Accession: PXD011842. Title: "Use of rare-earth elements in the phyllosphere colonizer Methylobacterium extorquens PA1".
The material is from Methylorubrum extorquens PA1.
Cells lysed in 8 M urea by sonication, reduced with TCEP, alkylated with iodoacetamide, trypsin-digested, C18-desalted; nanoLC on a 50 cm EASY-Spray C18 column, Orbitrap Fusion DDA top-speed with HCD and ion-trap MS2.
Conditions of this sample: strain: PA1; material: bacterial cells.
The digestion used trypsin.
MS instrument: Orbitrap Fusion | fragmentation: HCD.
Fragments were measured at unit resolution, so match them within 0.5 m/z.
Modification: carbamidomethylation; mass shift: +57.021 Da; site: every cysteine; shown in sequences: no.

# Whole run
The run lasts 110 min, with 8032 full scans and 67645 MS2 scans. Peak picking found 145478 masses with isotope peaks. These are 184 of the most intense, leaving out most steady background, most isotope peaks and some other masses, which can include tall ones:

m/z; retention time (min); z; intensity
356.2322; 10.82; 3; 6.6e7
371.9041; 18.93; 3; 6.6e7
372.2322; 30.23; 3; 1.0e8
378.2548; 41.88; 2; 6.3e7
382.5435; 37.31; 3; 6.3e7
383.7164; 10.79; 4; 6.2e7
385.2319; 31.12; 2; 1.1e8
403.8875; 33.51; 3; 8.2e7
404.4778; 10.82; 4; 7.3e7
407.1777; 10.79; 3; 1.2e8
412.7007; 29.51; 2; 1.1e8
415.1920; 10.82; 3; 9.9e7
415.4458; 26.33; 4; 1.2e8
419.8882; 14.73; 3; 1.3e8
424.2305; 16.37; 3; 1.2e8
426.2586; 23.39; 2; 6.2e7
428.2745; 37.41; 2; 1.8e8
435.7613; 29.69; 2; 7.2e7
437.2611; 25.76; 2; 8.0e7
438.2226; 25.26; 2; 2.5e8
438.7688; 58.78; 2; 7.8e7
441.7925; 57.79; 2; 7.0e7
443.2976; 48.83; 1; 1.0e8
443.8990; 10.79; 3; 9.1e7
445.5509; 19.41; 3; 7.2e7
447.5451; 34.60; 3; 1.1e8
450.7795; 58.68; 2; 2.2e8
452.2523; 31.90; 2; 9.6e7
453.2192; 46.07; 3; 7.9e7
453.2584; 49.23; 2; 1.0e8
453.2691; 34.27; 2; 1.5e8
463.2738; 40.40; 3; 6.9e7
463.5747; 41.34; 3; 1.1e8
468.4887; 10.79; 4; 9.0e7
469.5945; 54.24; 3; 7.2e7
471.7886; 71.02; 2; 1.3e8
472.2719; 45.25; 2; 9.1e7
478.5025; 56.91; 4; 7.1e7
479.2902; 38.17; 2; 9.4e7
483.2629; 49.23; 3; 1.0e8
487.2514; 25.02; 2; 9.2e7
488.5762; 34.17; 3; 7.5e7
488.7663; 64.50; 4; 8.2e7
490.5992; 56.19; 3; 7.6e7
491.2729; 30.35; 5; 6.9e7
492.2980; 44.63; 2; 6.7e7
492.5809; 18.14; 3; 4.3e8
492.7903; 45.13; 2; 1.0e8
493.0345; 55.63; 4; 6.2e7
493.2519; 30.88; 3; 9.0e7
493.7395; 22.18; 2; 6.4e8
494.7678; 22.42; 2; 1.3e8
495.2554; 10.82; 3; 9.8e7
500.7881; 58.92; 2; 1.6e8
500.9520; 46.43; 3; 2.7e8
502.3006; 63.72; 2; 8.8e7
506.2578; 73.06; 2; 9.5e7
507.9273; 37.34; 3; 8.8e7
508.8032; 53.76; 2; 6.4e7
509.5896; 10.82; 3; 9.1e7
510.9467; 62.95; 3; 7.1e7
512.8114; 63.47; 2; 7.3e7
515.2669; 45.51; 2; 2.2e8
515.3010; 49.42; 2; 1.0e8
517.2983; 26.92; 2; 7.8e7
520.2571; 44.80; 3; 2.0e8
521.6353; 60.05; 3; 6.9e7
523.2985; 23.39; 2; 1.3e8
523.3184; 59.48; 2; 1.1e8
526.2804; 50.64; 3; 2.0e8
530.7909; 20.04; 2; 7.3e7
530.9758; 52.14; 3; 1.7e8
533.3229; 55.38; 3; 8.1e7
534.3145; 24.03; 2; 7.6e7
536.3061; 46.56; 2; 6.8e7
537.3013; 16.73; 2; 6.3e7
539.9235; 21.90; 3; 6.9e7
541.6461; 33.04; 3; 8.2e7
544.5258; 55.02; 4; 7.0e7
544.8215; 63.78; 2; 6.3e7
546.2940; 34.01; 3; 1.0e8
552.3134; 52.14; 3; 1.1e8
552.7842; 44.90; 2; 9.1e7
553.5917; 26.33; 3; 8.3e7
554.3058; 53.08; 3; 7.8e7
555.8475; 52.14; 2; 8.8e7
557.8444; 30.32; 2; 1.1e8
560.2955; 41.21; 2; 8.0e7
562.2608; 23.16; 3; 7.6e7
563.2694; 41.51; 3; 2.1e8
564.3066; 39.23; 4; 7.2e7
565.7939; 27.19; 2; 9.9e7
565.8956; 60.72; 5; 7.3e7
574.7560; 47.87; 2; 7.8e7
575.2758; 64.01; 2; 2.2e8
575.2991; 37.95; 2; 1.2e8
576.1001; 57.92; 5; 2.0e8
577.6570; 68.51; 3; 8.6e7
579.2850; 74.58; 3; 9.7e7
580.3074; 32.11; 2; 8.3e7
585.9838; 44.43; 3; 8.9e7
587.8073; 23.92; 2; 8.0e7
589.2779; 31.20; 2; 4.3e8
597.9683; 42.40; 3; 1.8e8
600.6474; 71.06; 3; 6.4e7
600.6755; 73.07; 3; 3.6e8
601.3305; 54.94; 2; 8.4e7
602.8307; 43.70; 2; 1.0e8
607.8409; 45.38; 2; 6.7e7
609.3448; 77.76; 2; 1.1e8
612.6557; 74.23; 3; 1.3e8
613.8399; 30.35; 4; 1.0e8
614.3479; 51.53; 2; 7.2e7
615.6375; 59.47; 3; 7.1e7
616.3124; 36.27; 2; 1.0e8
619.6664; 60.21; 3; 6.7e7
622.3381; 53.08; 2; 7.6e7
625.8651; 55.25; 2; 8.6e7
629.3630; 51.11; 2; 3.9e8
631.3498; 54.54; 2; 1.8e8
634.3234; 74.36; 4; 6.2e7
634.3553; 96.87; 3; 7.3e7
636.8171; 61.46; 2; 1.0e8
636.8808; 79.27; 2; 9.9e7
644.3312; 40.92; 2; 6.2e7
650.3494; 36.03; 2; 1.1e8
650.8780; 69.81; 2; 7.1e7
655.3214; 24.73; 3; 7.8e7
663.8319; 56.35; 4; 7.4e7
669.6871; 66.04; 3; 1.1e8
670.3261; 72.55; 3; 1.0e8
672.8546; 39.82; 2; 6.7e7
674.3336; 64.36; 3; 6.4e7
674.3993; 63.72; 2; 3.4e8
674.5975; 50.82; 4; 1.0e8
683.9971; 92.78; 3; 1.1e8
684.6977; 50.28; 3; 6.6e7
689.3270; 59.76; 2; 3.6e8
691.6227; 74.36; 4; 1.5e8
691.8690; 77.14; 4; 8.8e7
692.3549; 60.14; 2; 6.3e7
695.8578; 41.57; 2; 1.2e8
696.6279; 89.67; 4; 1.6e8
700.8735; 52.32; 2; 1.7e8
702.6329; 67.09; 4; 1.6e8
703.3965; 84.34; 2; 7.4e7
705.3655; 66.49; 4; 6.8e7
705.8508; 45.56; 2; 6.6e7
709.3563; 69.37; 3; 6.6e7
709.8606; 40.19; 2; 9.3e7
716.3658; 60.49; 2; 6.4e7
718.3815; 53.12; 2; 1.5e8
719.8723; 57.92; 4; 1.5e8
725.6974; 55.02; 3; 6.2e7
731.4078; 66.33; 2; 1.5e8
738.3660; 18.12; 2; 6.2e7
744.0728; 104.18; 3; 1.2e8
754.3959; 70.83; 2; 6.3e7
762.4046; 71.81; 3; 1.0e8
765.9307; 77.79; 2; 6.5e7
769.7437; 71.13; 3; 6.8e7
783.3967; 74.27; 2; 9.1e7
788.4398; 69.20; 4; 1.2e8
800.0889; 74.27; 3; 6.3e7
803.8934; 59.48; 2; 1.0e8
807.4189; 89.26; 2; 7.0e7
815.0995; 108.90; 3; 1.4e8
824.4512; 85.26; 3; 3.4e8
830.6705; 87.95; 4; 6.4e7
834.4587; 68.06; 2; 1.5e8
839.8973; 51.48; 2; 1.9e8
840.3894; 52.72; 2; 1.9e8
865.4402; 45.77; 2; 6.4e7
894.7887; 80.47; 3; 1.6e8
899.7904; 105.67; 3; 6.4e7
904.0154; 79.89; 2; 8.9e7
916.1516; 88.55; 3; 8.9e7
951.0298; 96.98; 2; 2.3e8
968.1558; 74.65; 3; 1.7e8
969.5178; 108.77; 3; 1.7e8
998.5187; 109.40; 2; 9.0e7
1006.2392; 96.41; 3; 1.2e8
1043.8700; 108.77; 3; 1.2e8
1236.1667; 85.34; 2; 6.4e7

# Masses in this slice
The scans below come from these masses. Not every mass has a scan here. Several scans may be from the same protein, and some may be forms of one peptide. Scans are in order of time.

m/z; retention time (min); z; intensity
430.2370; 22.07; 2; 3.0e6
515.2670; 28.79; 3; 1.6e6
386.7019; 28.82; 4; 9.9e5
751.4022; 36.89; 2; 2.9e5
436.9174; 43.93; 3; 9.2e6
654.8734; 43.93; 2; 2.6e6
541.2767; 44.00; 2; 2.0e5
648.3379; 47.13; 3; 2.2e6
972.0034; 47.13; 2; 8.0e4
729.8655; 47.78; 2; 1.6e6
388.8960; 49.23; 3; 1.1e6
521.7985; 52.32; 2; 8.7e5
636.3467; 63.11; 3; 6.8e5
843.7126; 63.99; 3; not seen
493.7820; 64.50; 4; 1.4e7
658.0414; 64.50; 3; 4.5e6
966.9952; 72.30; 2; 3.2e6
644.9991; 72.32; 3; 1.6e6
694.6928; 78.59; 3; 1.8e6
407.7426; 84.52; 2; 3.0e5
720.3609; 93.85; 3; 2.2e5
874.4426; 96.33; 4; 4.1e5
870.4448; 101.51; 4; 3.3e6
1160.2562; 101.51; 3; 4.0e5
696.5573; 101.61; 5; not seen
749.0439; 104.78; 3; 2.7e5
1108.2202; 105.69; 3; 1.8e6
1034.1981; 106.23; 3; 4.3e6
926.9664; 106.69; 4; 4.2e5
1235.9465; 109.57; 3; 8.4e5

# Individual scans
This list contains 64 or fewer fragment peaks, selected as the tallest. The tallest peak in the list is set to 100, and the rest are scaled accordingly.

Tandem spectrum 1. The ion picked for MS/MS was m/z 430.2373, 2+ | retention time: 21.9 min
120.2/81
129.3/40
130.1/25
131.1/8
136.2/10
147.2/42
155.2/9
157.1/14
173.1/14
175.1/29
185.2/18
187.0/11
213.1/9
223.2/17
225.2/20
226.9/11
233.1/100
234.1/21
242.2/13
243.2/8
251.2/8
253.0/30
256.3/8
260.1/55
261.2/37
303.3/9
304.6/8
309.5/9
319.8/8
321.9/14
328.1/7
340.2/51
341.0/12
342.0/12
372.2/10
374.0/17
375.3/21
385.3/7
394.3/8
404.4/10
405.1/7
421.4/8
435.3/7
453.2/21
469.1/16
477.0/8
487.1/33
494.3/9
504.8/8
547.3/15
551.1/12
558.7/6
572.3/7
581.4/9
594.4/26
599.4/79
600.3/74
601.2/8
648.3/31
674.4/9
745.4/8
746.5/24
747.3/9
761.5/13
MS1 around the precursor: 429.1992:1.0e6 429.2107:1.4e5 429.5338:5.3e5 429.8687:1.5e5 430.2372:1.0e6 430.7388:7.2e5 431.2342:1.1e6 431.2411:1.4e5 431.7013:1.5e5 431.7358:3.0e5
Putative peptide: LFSHDLK (secure, 99%)
Protein: Adenosine kinase (BK022_13395, A0A1S1P509, Methylorubrum extorquens)
Interpreted peaks: 233.1 [a2+] | 120.2 [immonium F] | 599.4 [y5+] | 260.1 [y2+] | 147.2 [y1+] | 746.5 [y6+] | 375.3 [y3+] | 242.2 [y2-H2O+] | 494.3 [y4-H2O+] | 581.4 [y5-H2O+] | 421.4 [parent-H2O++] | 572.3 [a5+]

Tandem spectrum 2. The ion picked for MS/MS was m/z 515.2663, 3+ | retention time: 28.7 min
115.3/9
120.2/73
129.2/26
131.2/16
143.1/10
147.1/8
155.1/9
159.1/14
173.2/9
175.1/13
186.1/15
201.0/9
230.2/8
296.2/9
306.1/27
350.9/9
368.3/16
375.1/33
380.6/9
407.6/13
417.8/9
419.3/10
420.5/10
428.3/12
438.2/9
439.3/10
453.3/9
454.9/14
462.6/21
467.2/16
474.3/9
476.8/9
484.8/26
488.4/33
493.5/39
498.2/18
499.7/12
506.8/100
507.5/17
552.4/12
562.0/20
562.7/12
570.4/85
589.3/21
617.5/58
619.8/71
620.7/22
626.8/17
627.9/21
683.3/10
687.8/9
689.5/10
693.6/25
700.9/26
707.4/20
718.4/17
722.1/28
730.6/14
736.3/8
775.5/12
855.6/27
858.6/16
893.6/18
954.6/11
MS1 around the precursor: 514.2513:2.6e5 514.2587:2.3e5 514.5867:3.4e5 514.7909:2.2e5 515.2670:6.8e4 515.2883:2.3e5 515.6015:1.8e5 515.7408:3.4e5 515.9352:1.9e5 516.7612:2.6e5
Putative peptide: TGFVGKVHEDELGR (secure, 99%)
Protein: Adenosine kinase (BK022_13395, A0A1S1P509, Methylorubrum extorquens)
Interpreted peaks: 570.4 [y10++] | 120.2 [immonium F] | 619.8 [y11++] | 722.1 [y13++] | 306.1 [b3+] | 855.6 [y7+] | 693.6 [y12++] | 589.3 [y5+] | 718.4 [y6+] | 131.2 [a2+] | 159.1 [b2+] | 175.1 [y1+] | 428.3 [y7++] | 954.6 [y8+] | 689.5 [b7+] | 474.3 [y4+]

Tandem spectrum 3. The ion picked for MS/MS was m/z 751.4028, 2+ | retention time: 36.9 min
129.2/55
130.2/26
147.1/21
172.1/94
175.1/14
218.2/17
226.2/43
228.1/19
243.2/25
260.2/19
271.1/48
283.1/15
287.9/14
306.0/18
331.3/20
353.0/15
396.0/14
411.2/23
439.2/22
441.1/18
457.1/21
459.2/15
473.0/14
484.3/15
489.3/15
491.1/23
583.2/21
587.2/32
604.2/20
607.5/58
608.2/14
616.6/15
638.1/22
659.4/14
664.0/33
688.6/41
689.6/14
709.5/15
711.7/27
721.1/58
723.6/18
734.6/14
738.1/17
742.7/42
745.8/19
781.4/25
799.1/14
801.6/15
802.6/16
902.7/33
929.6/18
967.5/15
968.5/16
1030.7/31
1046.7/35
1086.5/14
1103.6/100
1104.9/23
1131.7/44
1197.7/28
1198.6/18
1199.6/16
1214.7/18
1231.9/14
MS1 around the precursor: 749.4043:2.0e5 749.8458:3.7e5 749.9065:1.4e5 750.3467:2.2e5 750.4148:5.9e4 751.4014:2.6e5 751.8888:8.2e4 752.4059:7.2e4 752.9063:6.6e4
Putative peptide: GNVQGGSTLTQQLAK (secure, 99%)
Protein: PBP1A family penicillin-binding protein (KEC54_04640, A0AAX3WJL1, Methylorubrum extorquens)
Interpreted peaks: 1103.6 [y11+] | 172.1 [b2+] | 129.2 [y1-H2O+] | 271.1 [b3+] | 742.7 [parent-H2O++] | 688.6 [y6+] | 1046.7 [y10+] | 902.7 [y8+] | 587.2 [y5+] | 243.2 [a3+] | 439.2 [b5-NH3+] | 147.1 [y1+] | 331.3 [y3+] | 1214.7 [y12-NH3+] | 218.2 [y2+] | 616.6 [y12++] | 459.2 [y4+] | 801.6 [y7+] | 689.6 [y6+ M+1] | 1231.9 [y12+]

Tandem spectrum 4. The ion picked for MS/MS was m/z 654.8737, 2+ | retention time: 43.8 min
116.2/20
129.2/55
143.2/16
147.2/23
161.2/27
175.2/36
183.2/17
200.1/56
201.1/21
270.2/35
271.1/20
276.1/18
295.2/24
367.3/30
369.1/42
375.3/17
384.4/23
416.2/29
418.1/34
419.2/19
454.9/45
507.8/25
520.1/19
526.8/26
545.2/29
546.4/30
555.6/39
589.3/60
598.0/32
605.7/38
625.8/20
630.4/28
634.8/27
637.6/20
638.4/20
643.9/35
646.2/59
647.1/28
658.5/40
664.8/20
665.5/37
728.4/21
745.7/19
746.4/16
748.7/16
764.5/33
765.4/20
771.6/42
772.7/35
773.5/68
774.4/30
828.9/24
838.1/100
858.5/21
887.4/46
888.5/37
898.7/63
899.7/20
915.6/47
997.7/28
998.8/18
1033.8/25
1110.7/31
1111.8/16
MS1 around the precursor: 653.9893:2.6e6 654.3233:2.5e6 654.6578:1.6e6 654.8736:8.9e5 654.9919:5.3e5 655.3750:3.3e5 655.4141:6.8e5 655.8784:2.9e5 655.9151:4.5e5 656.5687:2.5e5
Putative peptide: GGQGTHLLGLVTR (secure, 99%)
Protein: Adenosine kinase (BK022_13395, A0A1S1P509, Methylorubrum extorquens)
Interpreted peaks: 646.2 [parent-H2O++] | 454.9 [y8++] | 771.6 [y7+] | 658.5 [y6+] | 175.2 [y1+] | 764.5 [b8+] | 598.0 [y11++] | 545.2 [y5+] | 1033.8 [b11+] | 384.4 [b5-NH3+] | 765.4 [b8+ M+1] | 276.1 [y2+] | 375.3 [y3+] | 746.4 [b8-H2O+]

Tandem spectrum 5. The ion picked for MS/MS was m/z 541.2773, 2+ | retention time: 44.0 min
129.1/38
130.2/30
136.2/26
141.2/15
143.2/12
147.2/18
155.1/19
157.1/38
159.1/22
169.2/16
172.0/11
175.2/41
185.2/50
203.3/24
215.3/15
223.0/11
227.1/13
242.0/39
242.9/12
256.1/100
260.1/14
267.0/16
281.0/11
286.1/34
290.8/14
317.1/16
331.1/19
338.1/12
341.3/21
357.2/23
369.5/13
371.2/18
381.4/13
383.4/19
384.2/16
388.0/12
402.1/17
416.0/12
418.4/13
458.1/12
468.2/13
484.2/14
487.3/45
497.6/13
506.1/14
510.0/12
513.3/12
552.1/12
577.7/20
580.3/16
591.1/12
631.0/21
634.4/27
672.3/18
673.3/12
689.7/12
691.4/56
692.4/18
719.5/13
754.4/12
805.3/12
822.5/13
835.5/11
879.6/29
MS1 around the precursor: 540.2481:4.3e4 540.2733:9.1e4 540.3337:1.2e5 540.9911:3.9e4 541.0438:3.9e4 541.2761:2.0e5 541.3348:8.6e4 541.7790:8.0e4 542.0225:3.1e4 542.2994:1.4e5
Putative peptide: TTGMGFAAVAR (secure, 99%)
Protein: histidine kinase (BK022_09045, A0A1S1P8E4, Methylorubrum extorquens)
Interpreted peaks: 691.4 [y7+] | 487.3 [y5+] | 175.2 [y1+ or a2+] | 157.1 [y1-H2O+] | 879.6 [y9+] | 634.4 [y6+] | 203.3 [b2+] | 692.4 [y7+ M+1] | 260.1 [b3+] | 822.5 [y8+] | 719.5 [b8-H2O+]

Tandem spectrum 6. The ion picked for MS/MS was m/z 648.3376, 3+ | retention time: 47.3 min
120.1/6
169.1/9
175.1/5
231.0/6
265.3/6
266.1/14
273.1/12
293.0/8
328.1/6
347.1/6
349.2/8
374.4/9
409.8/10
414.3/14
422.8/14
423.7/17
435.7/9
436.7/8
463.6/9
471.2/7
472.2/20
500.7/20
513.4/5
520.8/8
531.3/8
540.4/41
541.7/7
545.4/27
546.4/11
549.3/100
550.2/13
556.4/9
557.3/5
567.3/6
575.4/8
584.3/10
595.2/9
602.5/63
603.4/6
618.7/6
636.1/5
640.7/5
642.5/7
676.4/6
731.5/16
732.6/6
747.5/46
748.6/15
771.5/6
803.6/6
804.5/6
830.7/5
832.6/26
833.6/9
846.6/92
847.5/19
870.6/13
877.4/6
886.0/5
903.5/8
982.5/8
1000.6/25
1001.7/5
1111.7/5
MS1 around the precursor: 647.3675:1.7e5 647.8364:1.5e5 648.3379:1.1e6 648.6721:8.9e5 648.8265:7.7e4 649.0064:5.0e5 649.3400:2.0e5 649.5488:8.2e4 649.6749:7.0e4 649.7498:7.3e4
Putative peptide: ATGVRFDVPPATEGPTTAR (secure, 99%)
Protein: Adenosine kinase (BK022_13395, A0A1S1P509, Methylorubrum extorquens)
Interpreted peaks: 549.3 [y11++] | 846.6 [b8+] | 602.5 [y6+] | 747.5 [b7+] | 540.4 [y11-H2O++] | 545.4 [y5+] | 832.6 [y8+] | 1000.6 [y10+] | 500.7 [y10++] | 472.2 [b9++] | 847.5 [b8+ M+1] | 423.7 [b8++] | 731.5 [y7+] | 546.4 [y5+ M+1] | 463.6 [b9-H2O++] | 833.6 [y8+ M+1] | 374.4 [b7++] | 556.4 [b11++] | 903.5 [y9+] | 520.8 [b10++] | 732.6 [y7+ M+1] | 120.1 [immonium F] | 603.4 [y6+ M+1] | 1001.7 [y10+ M+1] | 175.1 [y1+] | 1111.7 [b11+] | 886.0 [y17++]

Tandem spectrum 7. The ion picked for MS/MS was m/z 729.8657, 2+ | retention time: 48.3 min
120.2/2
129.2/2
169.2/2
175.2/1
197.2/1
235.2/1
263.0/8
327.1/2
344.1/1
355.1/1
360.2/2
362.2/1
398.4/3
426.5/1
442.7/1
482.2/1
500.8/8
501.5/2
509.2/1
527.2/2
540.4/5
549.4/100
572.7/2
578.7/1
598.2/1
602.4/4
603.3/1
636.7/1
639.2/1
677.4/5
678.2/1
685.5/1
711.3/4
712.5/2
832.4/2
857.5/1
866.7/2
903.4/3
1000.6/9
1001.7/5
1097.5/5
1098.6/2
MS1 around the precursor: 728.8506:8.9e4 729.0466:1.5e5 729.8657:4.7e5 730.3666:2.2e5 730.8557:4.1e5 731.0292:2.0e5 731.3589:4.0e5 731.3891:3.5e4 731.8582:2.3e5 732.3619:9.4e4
Against scan 6, the neutral mass is about 484.27 Da lighter. The peaks in common include that scan's y6+, y8+, y9+, y10+, y10++ and y11++. Shifted by that mass: that scan's b7+ to 263.0 (b2+ here).
Putative peptide: FDVPPATEGPTTAR (secure, 99%)
Protein: Adenosine kinase (BK022_13395, A0A1S1P509, Methylorubrum extorquens)
Interpreted peaks: 549.4 [y11++] | 1000.6 [y10+] | 500.8 [y10++] | 263.0 [b2+] | 1097.5 [y11+] | 540.4 [y11-H2O++] | 1001.7 [y10+ M+1] | 602.4 [y6+] | 711.3 [b7-NH3+] | 903.4 [y9+] | 832.4 [y8+] | 1098.6 [y11+ M+1] | 712.5 [b7-NH3+ M+1] | 603.3 [y6+ M+1]

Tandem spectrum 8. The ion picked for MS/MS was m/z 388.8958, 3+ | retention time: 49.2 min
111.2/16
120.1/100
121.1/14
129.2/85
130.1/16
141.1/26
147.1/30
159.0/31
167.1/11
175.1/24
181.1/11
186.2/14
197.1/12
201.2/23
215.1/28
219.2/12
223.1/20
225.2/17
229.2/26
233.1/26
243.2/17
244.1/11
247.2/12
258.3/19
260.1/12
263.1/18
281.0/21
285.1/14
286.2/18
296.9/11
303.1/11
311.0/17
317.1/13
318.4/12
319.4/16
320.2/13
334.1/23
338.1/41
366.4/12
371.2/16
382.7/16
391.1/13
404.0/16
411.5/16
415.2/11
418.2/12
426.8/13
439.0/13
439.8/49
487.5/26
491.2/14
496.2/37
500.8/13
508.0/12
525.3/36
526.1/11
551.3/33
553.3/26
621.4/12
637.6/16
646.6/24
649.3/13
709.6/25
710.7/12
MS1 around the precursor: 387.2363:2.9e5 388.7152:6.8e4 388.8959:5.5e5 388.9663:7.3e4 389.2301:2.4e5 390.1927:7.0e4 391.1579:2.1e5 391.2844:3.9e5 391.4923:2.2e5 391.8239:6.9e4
Putative peptide: no reliable match

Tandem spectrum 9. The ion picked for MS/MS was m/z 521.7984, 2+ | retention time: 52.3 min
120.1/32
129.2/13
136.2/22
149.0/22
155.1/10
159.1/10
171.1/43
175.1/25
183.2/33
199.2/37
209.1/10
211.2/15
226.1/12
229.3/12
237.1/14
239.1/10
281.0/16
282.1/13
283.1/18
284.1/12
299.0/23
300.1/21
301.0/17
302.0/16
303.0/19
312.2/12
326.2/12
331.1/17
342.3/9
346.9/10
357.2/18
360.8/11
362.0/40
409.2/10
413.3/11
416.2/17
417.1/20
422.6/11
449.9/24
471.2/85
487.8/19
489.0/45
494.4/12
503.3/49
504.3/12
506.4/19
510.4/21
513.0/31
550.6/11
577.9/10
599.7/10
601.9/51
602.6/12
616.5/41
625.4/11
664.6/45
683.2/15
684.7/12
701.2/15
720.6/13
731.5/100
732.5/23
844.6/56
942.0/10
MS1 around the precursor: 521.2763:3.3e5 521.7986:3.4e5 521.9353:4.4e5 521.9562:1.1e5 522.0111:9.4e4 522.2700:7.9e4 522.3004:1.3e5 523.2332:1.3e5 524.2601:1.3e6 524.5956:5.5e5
Putative peptide: TPLDLSIQR (secure, 99%)
Protein: PBP1A family penicillin-binding protein (KEC54_04640, A0AAX3WJL1, Methylorubrum extorquens)
Interpreted peaks: 731.5 [y6+] | 471.2 [y8++] | 844.6 [y7+] | 503.3 [y4+] | 171.1 [a2+] | 616.5 [y5+] | 199.2 [b2+] | 513.0 [parent-H2O++] | 175.1 [y1+] | 732.5 [y6+ M+1] | 416.2 [y3+] | 312.2 [b3+] | 504.3 [y4+ M+1] | 409.2 [b4-H2O+]

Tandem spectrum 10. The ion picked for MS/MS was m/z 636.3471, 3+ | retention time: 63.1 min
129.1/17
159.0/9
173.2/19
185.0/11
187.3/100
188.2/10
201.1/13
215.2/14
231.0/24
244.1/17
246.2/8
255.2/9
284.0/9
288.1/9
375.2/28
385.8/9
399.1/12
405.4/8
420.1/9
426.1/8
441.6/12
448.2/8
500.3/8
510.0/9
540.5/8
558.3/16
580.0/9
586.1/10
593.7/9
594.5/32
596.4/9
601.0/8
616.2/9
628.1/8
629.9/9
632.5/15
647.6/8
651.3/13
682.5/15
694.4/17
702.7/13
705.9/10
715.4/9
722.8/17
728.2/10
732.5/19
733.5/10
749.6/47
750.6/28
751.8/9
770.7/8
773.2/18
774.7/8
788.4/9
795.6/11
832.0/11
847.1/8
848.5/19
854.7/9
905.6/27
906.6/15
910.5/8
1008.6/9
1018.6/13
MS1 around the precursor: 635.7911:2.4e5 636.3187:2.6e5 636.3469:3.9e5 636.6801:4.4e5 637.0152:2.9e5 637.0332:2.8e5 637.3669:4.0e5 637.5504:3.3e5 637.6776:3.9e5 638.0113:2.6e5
Putative peptide: TITEVSEELGVPQHVLR (probable, 90%)
Protein: MerR family transcriptional regulator (KEC54_11740, A0A2N9ASY7, Methylorubrum extorquens)
Interpreted peaks: 187.3 [a2+] | 749.6 [y6+] | 750.6 [y6+ M+1] | 905.6 [y8+] | 848.5 [y7+] | 682.5 [y12++] | 906.6 [y8+ M+1] | 215.2 [b2+] | 1018.6 [y9+] | 288.1 [y2+ or a3+] | 580.0 [b11++] | 510.0 [y9++] | 847.1 [y15++] | 628.1 [b12++]

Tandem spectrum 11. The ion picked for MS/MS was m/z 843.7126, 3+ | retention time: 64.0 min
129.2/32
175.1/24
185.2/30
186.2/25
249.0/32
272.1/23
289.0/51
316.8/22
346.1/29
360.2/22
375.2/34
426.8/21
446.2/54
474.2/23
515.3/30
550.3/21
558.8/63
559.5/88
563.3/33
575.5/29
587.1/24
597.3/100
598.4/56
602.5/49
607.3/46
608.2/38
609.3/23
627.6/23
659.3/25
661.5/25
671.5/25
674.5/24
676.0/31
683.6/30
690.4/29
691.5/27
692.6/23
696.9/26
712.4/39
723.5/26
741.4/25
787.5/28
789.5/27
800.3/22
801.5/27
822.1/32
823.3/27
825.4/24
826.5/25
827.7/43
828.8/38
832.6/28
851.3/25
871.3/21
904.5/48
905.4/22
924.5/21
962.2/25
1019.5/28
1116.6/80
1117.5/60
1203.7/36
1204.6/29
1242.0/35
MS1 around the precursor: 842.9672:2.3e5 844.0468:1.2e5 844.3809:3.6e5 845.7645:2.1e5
Putative peptide: TM[+15.9949]NTYLGACQGLSPDDVDEATVR (secure, 99%)
Protein: Adenosine kinase (BK022_13395, A0A1S1P509, Methylorubrum extorquens)
Interpreted peaks: 1116.6 [y10+] | 558.8 [y10++] | 1117.5 [y10+ M+1] | 446.2 [y4+] | 602.5 [y11++] | 904.5 [y8+] | 607.3 [b11++] | 1203.7 [y11+] | 375.2 [y3+] | 249.0 [b2+] | 346.1 [b3-NH3+ or y6++] | 575.5 [y5+] | 690.4 [y6+] | 1204.6 [y11+ M+1] | 1019.5 [y9+] | 789.5 [y7+] | 851.3 [b8-NH3+] | 175.1 [y1+] | 905.4 [y8+ M+1] | 871.3 [b16++]

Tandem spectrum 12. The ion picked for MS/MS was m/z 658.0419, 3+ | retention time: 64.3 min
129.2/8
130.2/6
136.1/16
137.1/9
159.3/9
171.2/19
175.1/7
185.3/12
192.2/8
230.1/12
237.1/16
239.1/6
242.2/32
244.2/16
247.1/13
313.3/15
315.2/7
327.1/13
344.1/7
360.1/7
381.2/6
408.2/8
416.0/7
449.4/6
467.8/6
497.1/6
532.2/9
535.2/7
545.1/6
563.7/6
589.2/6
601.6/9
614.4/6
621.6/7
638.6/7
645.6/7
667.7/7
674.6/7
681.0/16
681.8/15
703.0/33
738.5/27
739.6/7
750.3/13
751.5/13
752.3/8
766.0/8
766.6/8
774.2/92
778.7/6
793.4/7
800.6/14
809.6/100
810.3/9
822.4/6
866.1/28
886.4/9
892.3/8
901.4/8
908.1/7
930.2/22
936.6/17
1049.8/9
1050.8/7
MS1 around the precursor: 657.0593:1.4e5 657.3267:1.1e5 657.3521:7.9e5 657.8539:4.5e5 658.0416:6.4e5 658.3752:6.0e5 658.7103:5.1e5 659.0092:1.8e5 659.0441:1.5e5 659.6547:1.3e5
Putative peptide: LGALAAAEVIEHIGARPQR (secure, 99%)
Protein: Adenosine kinase (BK022_13395, A0A1S1P509, Methylorubrum extorquens)
Interpreted peaks: 809.6 [y15++] | 774.2 [y14++] | 703.0 [y12++] | 242.2 [b3+] | 866.1 [y16++] | 738.5 [y13++] | 930.2 [y18++] | 171.2 [b2+] | 800.6 [y15-H2O++] | 601.6 [y17+++] | 532.2 [y9++] | 408.2 [b5-H2O+] | 901.4 [y17++] | 175.1 [y1+] | 638.6 [y11++] | 497.1 [b6+] | 589.2 [y10++] | 467.8 [y8++]

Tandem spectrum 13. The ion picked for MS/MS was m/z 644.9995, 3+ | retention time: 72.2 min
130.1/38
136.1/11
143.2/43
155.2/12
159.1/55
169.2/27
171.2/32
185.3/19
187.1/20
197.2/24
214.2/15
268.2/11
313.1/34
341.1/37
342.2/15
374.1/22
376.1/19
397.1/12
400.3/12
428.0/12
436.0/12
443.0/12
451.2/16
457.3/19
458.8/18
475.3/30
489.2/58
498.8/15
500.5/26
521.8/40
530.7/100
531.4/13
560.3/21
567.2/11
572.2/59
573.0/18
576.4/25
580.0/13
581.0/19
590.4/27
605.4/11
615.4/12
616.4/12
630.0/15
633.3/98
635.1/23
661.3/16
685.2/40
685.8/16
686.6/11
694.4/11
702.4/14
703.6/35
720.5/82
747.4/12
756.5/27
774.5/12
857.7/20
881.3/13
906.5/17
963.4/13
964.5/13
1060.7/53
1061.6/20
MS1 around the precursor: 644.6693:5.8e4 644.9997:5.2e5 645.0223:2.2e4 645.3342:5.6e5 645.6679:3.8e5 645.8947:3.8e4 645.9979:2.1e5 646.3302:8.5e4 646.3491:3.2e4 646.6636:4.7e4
Putative peptide: AVPVYETIPGWSGTTAGAR (secure, 99%)
Protein: Adenylosuccinate synthetase (purA, B7L289, Methylorubrum extorquens)
Interpreted peaks: 530.7 [y11++] | 633.3 [y7+] | 720.5 [y8+] | 159.1 [immonium W] | 1060.7 [y11+] | 143.2 [a2+] | 171.2 [b2+] | 475.3 [y5+] | 576.4 [y6+] | 1061.6 [y11+ M+1] | 457.3 [y5-H2O+] | 906.5 [y9+] | 702.4 [y14++ or y8-H2O+] | 963.4 [y10+] | 616.4 [y7-NH3+] | 615.4 [y7-H2O+] | 268.2 [b3+] | 136.1 [immonium Y]

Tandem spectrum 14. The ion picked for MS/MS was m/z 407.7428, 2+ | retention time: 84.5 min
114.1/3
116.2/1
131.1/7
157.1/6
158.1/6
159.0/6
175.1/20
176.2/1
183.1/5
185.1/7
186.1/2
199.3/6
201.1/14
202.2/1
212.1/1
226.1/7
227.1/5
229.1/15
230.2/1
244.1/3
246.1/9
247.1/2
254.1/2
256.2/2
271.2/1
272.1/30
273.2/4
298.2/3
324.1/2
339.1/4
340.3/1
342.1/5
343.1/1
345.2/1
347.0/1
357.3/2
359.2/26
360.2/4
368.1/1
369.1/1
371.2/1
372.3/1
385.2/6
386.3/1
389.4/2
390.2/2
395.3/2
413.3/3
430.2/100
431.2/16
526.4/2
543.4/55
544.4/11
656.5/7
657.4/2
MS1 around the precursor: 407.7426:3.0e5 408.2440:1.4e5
Putative peptide: [+43.0058]-DLLALAR (favoured, 80%)
Protein: Adenosine kinase (BK022_13395, A0A1S1P509, Methylorubrum extorquens), if the peptide is right
Interpreted peaks: 430.2 [y4+] | 543.4 [y5+] | 272.1 [b2+] | 359.2 [y3+] | 175.1 [y1+] | 431.2 [y4+ M+1] | 229.1 [y2-NH3+] | 544.4 [y5+ M+1] | 246.1 [y2+] | 656.5 [y6+] | 131.1 [a1+] | 385.2 [b3+] | 157.1 [y1-H2O+] | 159.0 [b1+] | 342.1 [y3-NH3+] | 360.2 [y3+ M+1] | 244.1 [a2+] | 413.3 [y4-NH3+] | 657.4 [y6+ M+1] | 526.4 [y5-NH3+] | 386.3 [b3+ M+1]

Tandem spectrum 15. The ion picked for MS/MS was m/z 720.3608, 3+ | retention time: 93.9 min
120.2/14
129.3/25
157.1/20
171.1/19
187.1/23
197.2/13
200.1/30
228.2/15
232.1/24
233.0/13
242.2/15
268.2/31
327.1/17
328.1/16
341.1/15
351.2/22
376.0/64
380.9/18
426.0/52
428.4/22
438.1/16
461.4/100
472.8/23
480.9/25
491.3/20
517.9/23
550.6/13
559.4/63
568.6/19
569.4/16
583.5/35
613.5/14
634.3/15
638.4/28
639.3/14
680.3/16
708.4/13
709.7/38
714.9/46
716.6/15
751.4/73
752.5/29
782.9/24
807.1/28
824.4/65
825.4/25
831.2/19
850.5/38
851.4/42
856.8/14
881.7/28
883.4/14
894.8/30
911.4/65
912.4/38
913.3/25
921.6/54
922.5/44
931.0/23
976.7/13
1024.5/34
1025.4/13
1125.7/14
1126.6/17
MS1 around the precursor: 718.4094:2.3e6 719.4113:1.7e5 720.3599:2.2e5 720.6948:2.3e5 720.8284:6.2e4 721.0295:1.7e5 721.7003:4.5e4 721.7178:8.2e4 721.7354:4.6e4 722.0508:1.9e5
Putative peptide: [+43.0058]-VAHSAGNAVALTLSDAFCVGR (favoured, 65%)
Protein: Adenosine kinase (BK022_13395, A0A1S1P509, Methylorubrum extorquens), if the peptide is right
Interpreted peaks: 461.4 [b10++] | 751.4 [b8+] | 824.4 [y7+] | 911.4 [y8+] | 559.4 [b12-H2O++] | 921.6 [b10+] | 426.0 [b9++] | 709.7 [y6+] | 850.5 [b9+] | 912.4 [y8+ M+1] | 1024.5 [y9+] | 752.5 [b8+ M+1] | 638.4 [y5+] | 825.4 [y7+ M+1] | 232.1 [y2+] | 517.9 [b11++] | 351.2 [b3+] | 491.3 [y4+] | 157.1 [y1-H2O+] | 568.6 [b12++] | 438.1 [b4+] | 680.3 [b7+] | 341.1 [b7++] | 120.2 [immonium F] | 1125.7 [y10+] | 639.3 [y5+ M+1] | 1025.4 [y9+ M+1]

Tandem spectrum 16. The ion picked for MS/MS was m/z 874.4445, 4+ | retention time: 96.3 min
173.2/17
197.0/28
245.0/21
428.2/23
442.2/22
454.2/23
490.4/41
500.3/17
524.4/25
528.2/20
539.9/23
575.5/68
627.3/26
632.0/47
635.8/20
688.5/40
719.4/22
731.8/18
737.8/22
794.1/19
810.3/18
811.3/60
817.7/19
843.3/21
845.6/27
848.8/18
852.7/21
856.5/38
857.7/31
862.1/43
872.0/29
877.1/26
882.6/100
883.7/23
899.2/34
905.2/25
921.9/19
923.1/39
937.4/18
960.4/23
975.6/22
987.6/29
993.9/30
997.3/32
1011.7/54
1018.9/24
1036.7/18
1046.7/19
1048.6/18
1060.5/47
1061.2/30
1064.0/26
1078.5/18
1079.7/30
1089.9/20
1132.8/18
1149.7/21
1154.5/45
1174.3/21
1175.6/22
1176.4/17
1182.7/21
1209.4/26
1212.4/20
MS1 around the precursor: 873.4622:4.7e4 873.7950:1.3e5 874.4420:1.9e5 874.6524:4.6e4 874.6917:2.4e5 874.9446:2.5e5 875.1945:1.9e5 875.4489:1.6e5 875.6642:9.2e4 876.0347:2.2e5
Putative peptide: RIEELIGAPVALLSTSPERDDTILM[+15.9949]HNPFED (probable, 90%)
Protein: Adenylosuccinate synthetase (purA, B7L289, Methylorubrum extorquens)
Interpreted peaks: 882.6 [b8+] | 575.5 [b11++] | 811.3 [b7+] | 632.0 [b12++] | 1060.5 [y18++] | 490.4 [b9++] | 688.5 [b13++] | 923.1 [y15++] | 997.3 [b27+++] | 872.0 [y23+++] | 1209.4 [y21++] | 905.2 [y7+] | 883.7 [b8+ M+1] | 539.9 [b10++] | 1149.7 [b11+] | 245.0 [y2-H2O+] | 1182.7 [b22++] | 528.2 [b4+] | 731.8 [y12++ or b14++] | 1078.5 [b10+] | 500.3 [a4+]

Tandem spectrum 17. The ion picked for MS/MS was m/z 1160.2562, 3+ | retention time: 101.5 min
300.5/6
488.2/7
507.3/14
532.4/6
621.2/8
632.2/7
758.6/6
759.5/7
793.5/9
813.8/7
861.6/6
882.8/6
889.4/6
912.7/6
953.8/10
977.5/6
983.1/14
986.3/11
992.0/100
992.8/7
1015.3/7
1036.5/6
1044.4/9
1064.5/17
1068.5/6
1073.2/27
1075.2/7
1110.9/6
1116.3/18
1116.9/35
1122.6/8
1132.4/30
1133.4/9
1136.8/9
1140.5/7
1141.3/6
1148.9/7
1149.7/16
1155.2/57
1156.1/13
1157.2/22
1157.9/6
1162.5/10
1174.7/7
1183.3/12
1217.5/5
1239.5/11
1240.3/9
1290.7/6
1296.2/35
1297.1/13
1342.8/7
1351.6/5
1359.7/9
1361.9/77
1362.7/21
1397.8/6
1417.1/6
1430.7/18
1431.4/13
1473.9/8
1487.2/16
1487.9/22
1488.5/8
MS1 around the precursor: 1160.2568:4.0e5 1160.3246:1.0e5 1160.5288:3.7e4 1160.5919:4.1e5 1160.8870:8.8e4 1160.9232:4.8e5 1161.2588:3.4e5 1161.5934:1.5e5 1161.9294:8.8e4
Against scan 16, this peptide measures about 16.00 Da lighter. Shared peaks include scan 16's b11+. Moved by the same mass, divided by the ion's charge: scan 16's b27+++ to 992.0, y7+ to 889.4.
Putative peptide: RIEELIGAPVALLSTSPERDDTILMHNPFED (probable, 90%)
Protein: Adenylosuccinate synthetase (purA, B7L289, Methylorubrum extorquens)
Interpreted peaks: 992.0 [b27+++] | 1296.2 [b24++] | 1132.4 [b21++] | 1073.2 [b29+++] | 1116.3 [b30+++] | 1149.7 [b11+] | 1487.2 [b27++] | 507.3 [y4+] | 1239.5 [b23++] | 953.8 [b26+++] | 793.5 [b7-H2O+] | 621.2 [y5+] | 889.4 [y7+]

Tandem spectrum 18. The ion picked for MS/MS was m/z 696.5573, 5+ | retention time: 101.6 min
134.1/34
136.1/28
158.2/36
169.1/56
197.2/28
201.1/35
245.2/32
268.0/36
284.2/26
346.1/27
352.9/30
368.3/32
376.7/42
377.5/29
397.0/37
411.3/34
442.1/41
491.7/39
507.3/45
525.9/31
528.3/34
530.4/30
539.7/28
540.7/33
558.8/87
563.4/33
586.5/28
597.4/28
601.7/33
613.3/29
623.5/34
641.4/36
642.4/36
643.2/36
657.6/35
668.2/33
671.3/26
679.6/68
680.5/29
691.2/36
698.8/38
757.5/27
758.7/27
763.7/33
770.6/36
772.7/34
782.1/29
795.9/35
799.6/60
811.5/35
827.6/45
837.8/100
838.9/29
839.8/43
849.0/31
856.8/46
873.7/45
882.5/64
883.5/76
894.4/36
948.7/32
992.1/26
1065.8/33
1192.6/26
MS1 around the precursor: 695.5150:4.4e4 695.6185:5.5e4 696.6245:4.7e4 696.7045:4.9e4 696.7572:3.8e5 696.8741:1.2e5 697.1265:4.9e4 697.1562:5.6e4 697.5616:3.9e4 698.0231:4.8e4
Compared with scan 16, this peptide measures about 16.00 Da lighter. Recurring here: that scan's b4+, b7+, b8+ and b10++.
Putative peptide: RIEELIGAPVALLSTSPERDDTILMHNPFED (probable, 90%)
Protein: Adenylosuccinate synthetase (purA, B7L289, Methylorubrum extorquens)
Interpreted peaks: 882.5 [b8+] | 507.3 [y4+] | 641.4 [b5+] | 811.5 [b7+] | 134.1 [y1+] | 528.3 [b4+] | 613.3 [a5+] | 539.7 [b10++]

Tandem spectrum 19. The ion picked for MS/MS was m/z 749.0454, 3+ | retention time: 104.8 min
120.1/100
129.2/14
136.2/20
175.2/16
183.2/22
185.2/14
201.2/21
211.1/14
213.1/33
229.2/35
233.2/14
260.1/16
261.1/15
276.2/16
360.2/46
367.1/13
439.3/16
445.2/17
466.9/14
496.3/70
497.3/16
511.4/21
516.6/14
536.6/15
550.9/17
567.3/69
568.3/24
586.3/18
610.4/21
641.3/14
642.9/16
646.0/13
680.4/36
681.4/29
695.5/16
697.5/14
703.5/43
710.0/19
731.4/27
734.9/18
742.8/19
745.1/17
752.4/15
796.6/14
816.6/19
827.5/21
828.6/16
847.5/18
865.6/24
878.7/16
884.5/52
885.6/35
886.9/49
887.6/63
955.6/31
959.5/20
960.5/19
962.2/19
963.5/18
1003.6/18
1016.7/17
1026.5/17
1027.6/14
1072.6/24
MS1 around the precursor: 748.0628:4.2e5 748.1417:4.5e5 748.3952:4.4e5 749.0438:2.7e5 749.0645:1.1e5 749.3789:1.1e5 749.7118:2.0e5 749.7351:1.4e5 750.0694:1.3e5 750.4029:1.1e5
Putative peptide: EVIDTTGAGDLFAAGFLAGYTR (secure, 99%)
Protein: Adenosine kinase (BK022_13395, A0A1S1P509, Methylorubrum extorquens)
Interpreted peaks: 120.1 [immonium F] | 496.3 [y4+] | 567.3 [y5+] | 884.5 [y8+] | 680.4 [y6+] | 229.2 [b2+] | 885.6 [y8+ M+1] | 955.6 [y9+] | 568.3 [y5+ M+1] | 1072.6 [b11+] | 610.4 [b12++] | 201.2 [a2+] | 827.5 [y7+] | 959.5 [b10+] | 136.2 [immonium Y] | 710.0 [b15++] | 1026.5 [y10+] | 497.3 [y4+ M+1] | 439.3 [y3+] | 175.2 [y1+] | 276.2 [y2+] | 211.1 [b2-H2O+] | 1027.6 [y10+ M+1] | 646.0 [b13++]

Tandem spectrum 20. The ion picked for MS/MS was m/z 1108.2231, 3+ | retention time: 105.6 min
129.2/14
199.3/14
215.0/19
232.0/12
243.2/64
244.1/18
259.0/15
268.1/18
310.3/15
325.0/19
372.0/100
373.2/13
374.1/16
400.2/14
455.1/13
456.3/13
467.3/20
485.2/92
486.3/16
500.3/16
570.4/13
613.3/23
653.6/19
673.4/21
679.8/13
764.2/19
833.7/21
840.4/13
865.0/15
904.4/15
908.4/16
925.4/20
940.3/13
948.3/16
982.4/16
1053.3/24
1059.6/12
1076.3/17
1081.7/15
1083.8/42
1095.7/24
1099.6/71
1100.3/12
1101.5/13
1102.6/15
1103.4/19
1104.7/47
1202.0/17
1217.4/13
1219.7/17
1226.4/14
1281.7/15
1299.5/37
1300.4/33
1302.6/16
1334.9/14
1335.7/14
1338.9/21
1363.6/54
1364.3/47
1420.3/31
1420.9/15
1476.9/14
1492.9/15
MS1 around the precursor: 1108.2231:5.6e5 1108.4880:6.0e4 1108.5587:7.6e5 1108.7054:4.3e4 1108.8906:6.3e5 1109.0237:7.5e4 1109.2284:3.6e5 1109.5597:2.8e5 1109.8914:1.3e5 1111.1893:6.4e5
Putative peptide: IEELIGAPVALLSTSPERDDTILMHNPFED (uncertain, 40%)
Protein: Adenylosuccinate synthetase (purA, B7L289, Methylorubrum extorquens), if the peptide is right
Interpreted peaks: 372.0 [b3+] | 485.2 [b4+] | 243.2 [b2+] | 1363.6 [y25++] | 1104.7 [b21++] | 1299.5 [y23++] | 1095.7 [b21-H2O++] | 215.0 [a2+] | 1219.7 [b12+] | 486.3 [b4+ M+1] | 904.4 [b9-H2O+] | 1334.9 [y24++] | 1217.4 [b23++] | 373.2 [b3+ M+1]

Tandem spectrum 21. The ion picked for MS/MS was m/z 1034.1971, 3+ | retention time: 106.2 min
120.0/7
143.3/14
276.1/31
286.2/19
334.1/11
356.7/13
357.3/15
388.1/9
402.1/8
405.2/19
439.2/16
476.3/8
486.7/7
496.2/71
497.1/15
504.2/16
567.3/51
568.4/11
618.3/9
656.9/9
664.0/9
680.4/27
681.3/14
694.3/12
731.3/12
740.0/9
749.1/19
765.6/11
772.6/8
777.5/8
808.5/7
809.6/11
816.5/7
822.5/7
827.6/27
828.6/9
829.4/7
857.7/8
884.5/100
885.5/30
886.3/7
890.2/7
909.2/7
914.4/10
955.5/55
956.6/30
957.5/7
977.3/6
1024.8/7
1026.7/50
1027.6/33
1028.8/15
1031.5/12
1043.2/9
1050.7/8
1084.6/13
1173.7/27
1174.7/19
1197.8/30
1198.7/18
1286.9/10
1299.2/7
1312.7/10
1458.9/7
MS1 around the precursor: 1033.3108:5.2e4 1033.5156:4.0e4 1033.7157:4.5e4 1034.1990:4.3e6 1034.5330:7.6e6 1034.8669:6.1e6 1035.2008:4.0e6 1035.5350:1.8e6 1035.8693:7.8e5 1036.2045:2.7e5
Against scan 19, the neutral mass is about 855.46 Da heavier. Shared peaks include scan 19's y3+, y4+, y5+, y6+, y7+, y8+, y9+ and y10+. Moved by the same mass: scan 19's b2+ to 1084.6 (b10+ here).
Putative peptide: AVDAFPVREVIDTTGAGDLFAAGFLAGYTR (secure, 99%)
Protein: Adenosine kinase (BK022_13395, A0A1S1P509, Methylorubrum extorquens)
Interpreted peaks: 884.5 [y8+] | 496.2 [y4+] | 955.5 [y9+] | 567.3 [y5+] | 1026.7 [y10+] | 1027.6 [y10+ M+1] | 276.1 [y2+] | 956.6 [y9+ M+1] | 885.5 [y8+ M+1] | 1197.8 [b11+] | 827.6 [y7+] | 680.4 [y6+] | 1173.7 [y11+] | 286.2 [b3+] | 1174.7 [y11+ M+1] | 1198.7 [b11+ M+1] | 504.2 [b5+] | 439.2 [y3+] | 497.1 [y4+ M+1] | 357.3 [b4+] | 143.3 [a2+] | 681.3 [y6+ M+1] | 1084.6 [b10+] | 809.6 [y7-H2O+] | 568.4 [y5+ M+1] | 765.6 [y15++] | 1312.7 [b12+] | 1286.9 [y12+] | 828.6 [y7+ M+1] | 656.9 [b12++] | 777.5 [b15-H2O++] | 476.3 [a5+] | 1299.2 [y25++] | 1458.9 [y14+] | 120.0 [immonium F]

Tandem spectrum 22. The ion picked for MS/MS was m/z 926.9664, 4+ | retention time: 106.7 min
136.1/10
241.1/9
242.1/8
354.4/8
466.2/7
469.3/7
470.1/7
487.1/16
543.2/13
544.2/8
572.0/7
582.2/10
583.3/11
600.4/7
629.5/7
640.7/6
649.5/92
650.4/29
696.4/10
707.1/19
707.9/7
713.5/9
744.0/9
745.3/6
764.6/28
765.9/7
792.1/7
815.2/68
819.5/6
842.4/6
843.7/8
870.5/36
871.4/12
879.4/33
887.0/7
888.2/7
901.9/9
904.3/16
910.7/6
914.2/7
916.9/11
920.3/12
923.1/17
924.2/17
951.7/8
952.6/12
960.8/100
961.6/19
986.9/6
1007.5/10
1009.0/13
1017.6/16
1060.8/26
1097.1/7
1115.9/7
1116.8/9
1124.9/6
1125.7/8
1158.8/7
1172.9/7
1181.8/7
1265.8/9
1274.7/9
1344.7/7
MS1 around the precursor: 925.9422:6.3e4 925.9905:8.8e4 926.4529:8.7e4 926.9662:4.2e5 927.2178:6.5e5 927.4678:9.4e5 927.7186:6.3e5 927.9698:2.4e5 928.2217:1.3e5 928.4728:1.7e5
Putative peptide: NGSIDILFANIGELQSLYQTDDPDAAVAALREER (probable, 90%)
Protein: Adenosine kinase (BK022_13395, A0A1S1P509, Methylorubrum extorquens)
Interpreted peaks: 960.8 [y17++] | 649.5 [y12++] | 815.2 [y15++] | 879.4 [y16++] | 764.6 [y14++] | 1060.8 [y19++] | 707.1 [y13++] | 487.1 [b5+] | 543.2 [y10++] | 583.3 [b6-NH3+] | 136.1 [immonium Y] | 582.2 [b6-H2O+] | 696.4 [b7-NH3+] | 241.1 [b3-H2O+] | 713.5 [b7+] | 1158.8 [b11+] | 469.3 [b5-H2O+] | 600.4 [b6+] | 1344.7 [b13+] | 842.4 [b8-H2O+] | 1124.9 [y20++]

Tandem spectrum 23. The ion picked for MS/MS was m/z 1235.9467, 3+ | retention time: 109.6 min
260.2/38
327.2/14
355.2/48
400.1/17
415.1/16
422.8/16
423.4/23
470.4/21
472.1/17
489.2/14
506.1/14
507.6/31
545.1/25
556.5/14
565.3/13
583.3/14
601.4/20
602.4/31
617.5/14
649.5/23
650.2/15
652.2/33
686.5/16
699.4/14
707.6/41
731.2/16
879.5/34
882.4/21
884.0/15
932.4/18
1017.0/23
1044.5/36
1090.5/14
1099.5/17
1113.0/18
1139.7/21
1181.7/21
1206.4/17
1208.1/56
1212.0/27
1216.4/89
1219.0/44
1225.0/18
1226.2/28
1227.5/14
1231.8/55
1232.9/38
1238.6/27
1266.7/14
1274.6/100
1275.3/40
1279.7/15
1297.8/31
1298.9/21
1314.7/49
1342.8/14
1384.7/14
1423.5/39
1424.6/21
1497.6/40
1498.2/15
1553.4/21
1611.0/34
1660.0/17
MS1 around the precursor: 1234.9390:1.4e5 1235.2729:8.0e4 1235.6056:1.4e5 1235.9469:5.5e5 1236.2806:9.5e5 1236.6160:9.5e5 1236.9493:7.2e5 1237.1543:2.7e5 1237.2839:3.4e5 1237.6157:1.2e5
Putative peptide: N[+0.9840]GSIDILFANIGELQSLYQTDDPDAAVAALREER (favoured, 75%)
Protein: Adenosine kinase (BK022_13395, A0A1S1P509, Methylorubrum extorquens), if the peptide is right
Interpreted peaks: 1274.6 [y23++] | 1216.4 [b12+] | 355.2 [b4-H2O+] | 707.6 [y19+++] | 1423.5 [y26++] | 260.2 [b3+] | 1297.8 [y12+] | 1017.0 [y18++] | 649.5 [y12++] | 1298.9 [y12+ M+1] | 470.4 [b5-H2O+] | 1553.4 [y28++] | 601.4 [b6+] | 932.4 [b9+] | 422.8 [y7++] | 1279.7 [y12-H2O+] | 1090.5 [b20++] | 583.3 [b6-H2O+]

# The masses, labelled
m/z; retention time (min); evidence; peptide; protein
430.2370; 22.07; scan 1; LFSHDLK; Adenosine kinase (A0A1S1P509)
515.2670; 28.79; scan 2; TGFVGKVHEDELGR; Adenosine kinase (A0A1S1P509)
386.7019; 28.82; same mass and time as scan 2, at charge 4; TGFVGKVHEDELGR; Adenosine kinase (A0A1S1P509)
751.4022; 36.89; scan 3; GNVQGGSTLTQQLAK; PBP1A family penicillin-binding protein (A0AAX3WJL1)
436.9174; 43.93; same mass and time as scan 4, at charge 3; GGQGTHLLGLVTR; Adenosine kinase (A0A1S1P509)
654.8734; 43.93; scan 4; GGQGTHLLGLVTR; Adenosine kinase (A0A1S1P509)
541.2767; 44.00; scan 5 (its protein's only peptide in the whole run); TTGMGFAAVAR; histidine kinase (A0A1S1P8E4) (rests on one peptide)
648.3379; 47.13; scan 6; ATGVRFDVPPATEGPTTAR; Adenosine kinase (A0A1S1P509)
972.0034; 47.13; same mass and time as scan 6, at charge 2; ATGVRFDVPPATEGPTTAR; Adenosine kinase (A0A1S1P509)
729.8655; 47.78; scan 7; FDVPPATEGPTTAR; Adenosine kinase (A0A1S1P509)
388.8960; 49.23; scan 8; unassigned; -
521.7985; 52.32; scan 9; TPLDLSIQR; PBP1A family penicillin-binding protein (A0AAX3WJL1)
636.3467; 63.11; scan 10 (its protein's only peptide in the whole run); TITEVSEELGVPQHVLR; MerR family transcriptional regulator (A0A2N9ASY7) (rests on one peptide)
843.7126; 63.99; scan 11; TM[+15.9949]NTYLGACQGLSPDDVDEATVR; Adenosine kinase (A0A1S1P509)
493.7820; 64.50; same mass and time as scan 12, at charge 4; LGALAAAEVIEHIGARPQR; Adenosine kinase (A0A1S1P509)
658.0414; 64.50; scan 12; LGALAAAEVIEHIGARPQR; Adenosine kinase (A0A1S1P509)
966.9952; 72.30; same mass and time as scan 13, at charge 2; AVPVYETIPGWSGTTAGAR; purA
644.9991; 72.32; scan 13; AVPVYETIPGWSGTTAGAR; purA
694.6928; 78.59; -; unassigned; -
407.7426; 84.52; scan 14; [+43.0058]-DLLALAR (uncertain); Adenosine kinase (A0A1S1P509), if the peptide is right
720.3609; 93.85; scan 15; [+43.0058]-VAHSAGNAVALTLSDAFCVGR (uncertain); Adenosine kinase (A0A1S1P509), if the peptide is right
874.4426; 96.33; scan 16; RIEELIGAPVALLSTSPERDDTILM[+15.9949]HNPFED; purA
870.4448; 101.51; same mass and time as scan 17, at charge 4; RIEELIGAPVALLSTSPERDDTILMHNPFED; purA
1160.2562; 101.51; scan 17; RIEELIGAPVALLSTSPERDDTILMHNPFED; purA
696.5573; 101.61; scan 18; RIEELIGAPVALLSTSPERDDTILMHNPFED; purA
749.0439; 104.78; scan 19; EVIDTTGAGDLFAAGFLAGYTR; Adenosine kinase (A0A1S1P509)
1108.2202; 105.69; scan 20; IEELIGAPVALLSTSPERDDTILMHNPFED (only a guess); purA, if the peptide is right
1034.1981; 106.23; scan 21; AVDAFPVREVIDTTGAGDLFAAGFLAGYTR; Adenosine kinase (A0A1S1P509)
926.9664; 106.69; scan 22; NGSIDILFANIGELQSLYQTDDPDAAVAALREER; Adenosine kinase (A0A1S1P509)
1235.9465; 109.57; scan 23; N[+0.9840]GSIDILFANIGELQSLYQTDDPDAAVAALREER (uncertain); Adenosine kinase (A0A1S1P509), if the peptide is right

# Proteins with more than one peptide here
- Scans 1, 2, 4, 6, 7, 11, 12, 19, 21 and 22: 10 peptides of Adenosine kinase (BK022_13395, A0A1S1P509, Methylorubrum extorquens). These scans cover residues 76-115, 127-149, 207-253, 268-297 and 307-325 of its 337 residues. Scans 14, 15 and 23 may belong here too.
- Scans 3 and 9: 2 peptides of PBP1A family penicillin-binding protein (KEC54_04640, A0AAX3WJL1, Methylorubrum extorquens). These scans cover residues 164-178 and 340-348 of its 765 residues.
- Scans 13, 16, 17 and 18: 2 peptides of Adenylosuccinate synthetase (purA, B7L289, Methylorubrum extorquens). These scans cover residues 367-385 and 400-430 of its 430 residues. Scan 20 may belong here too.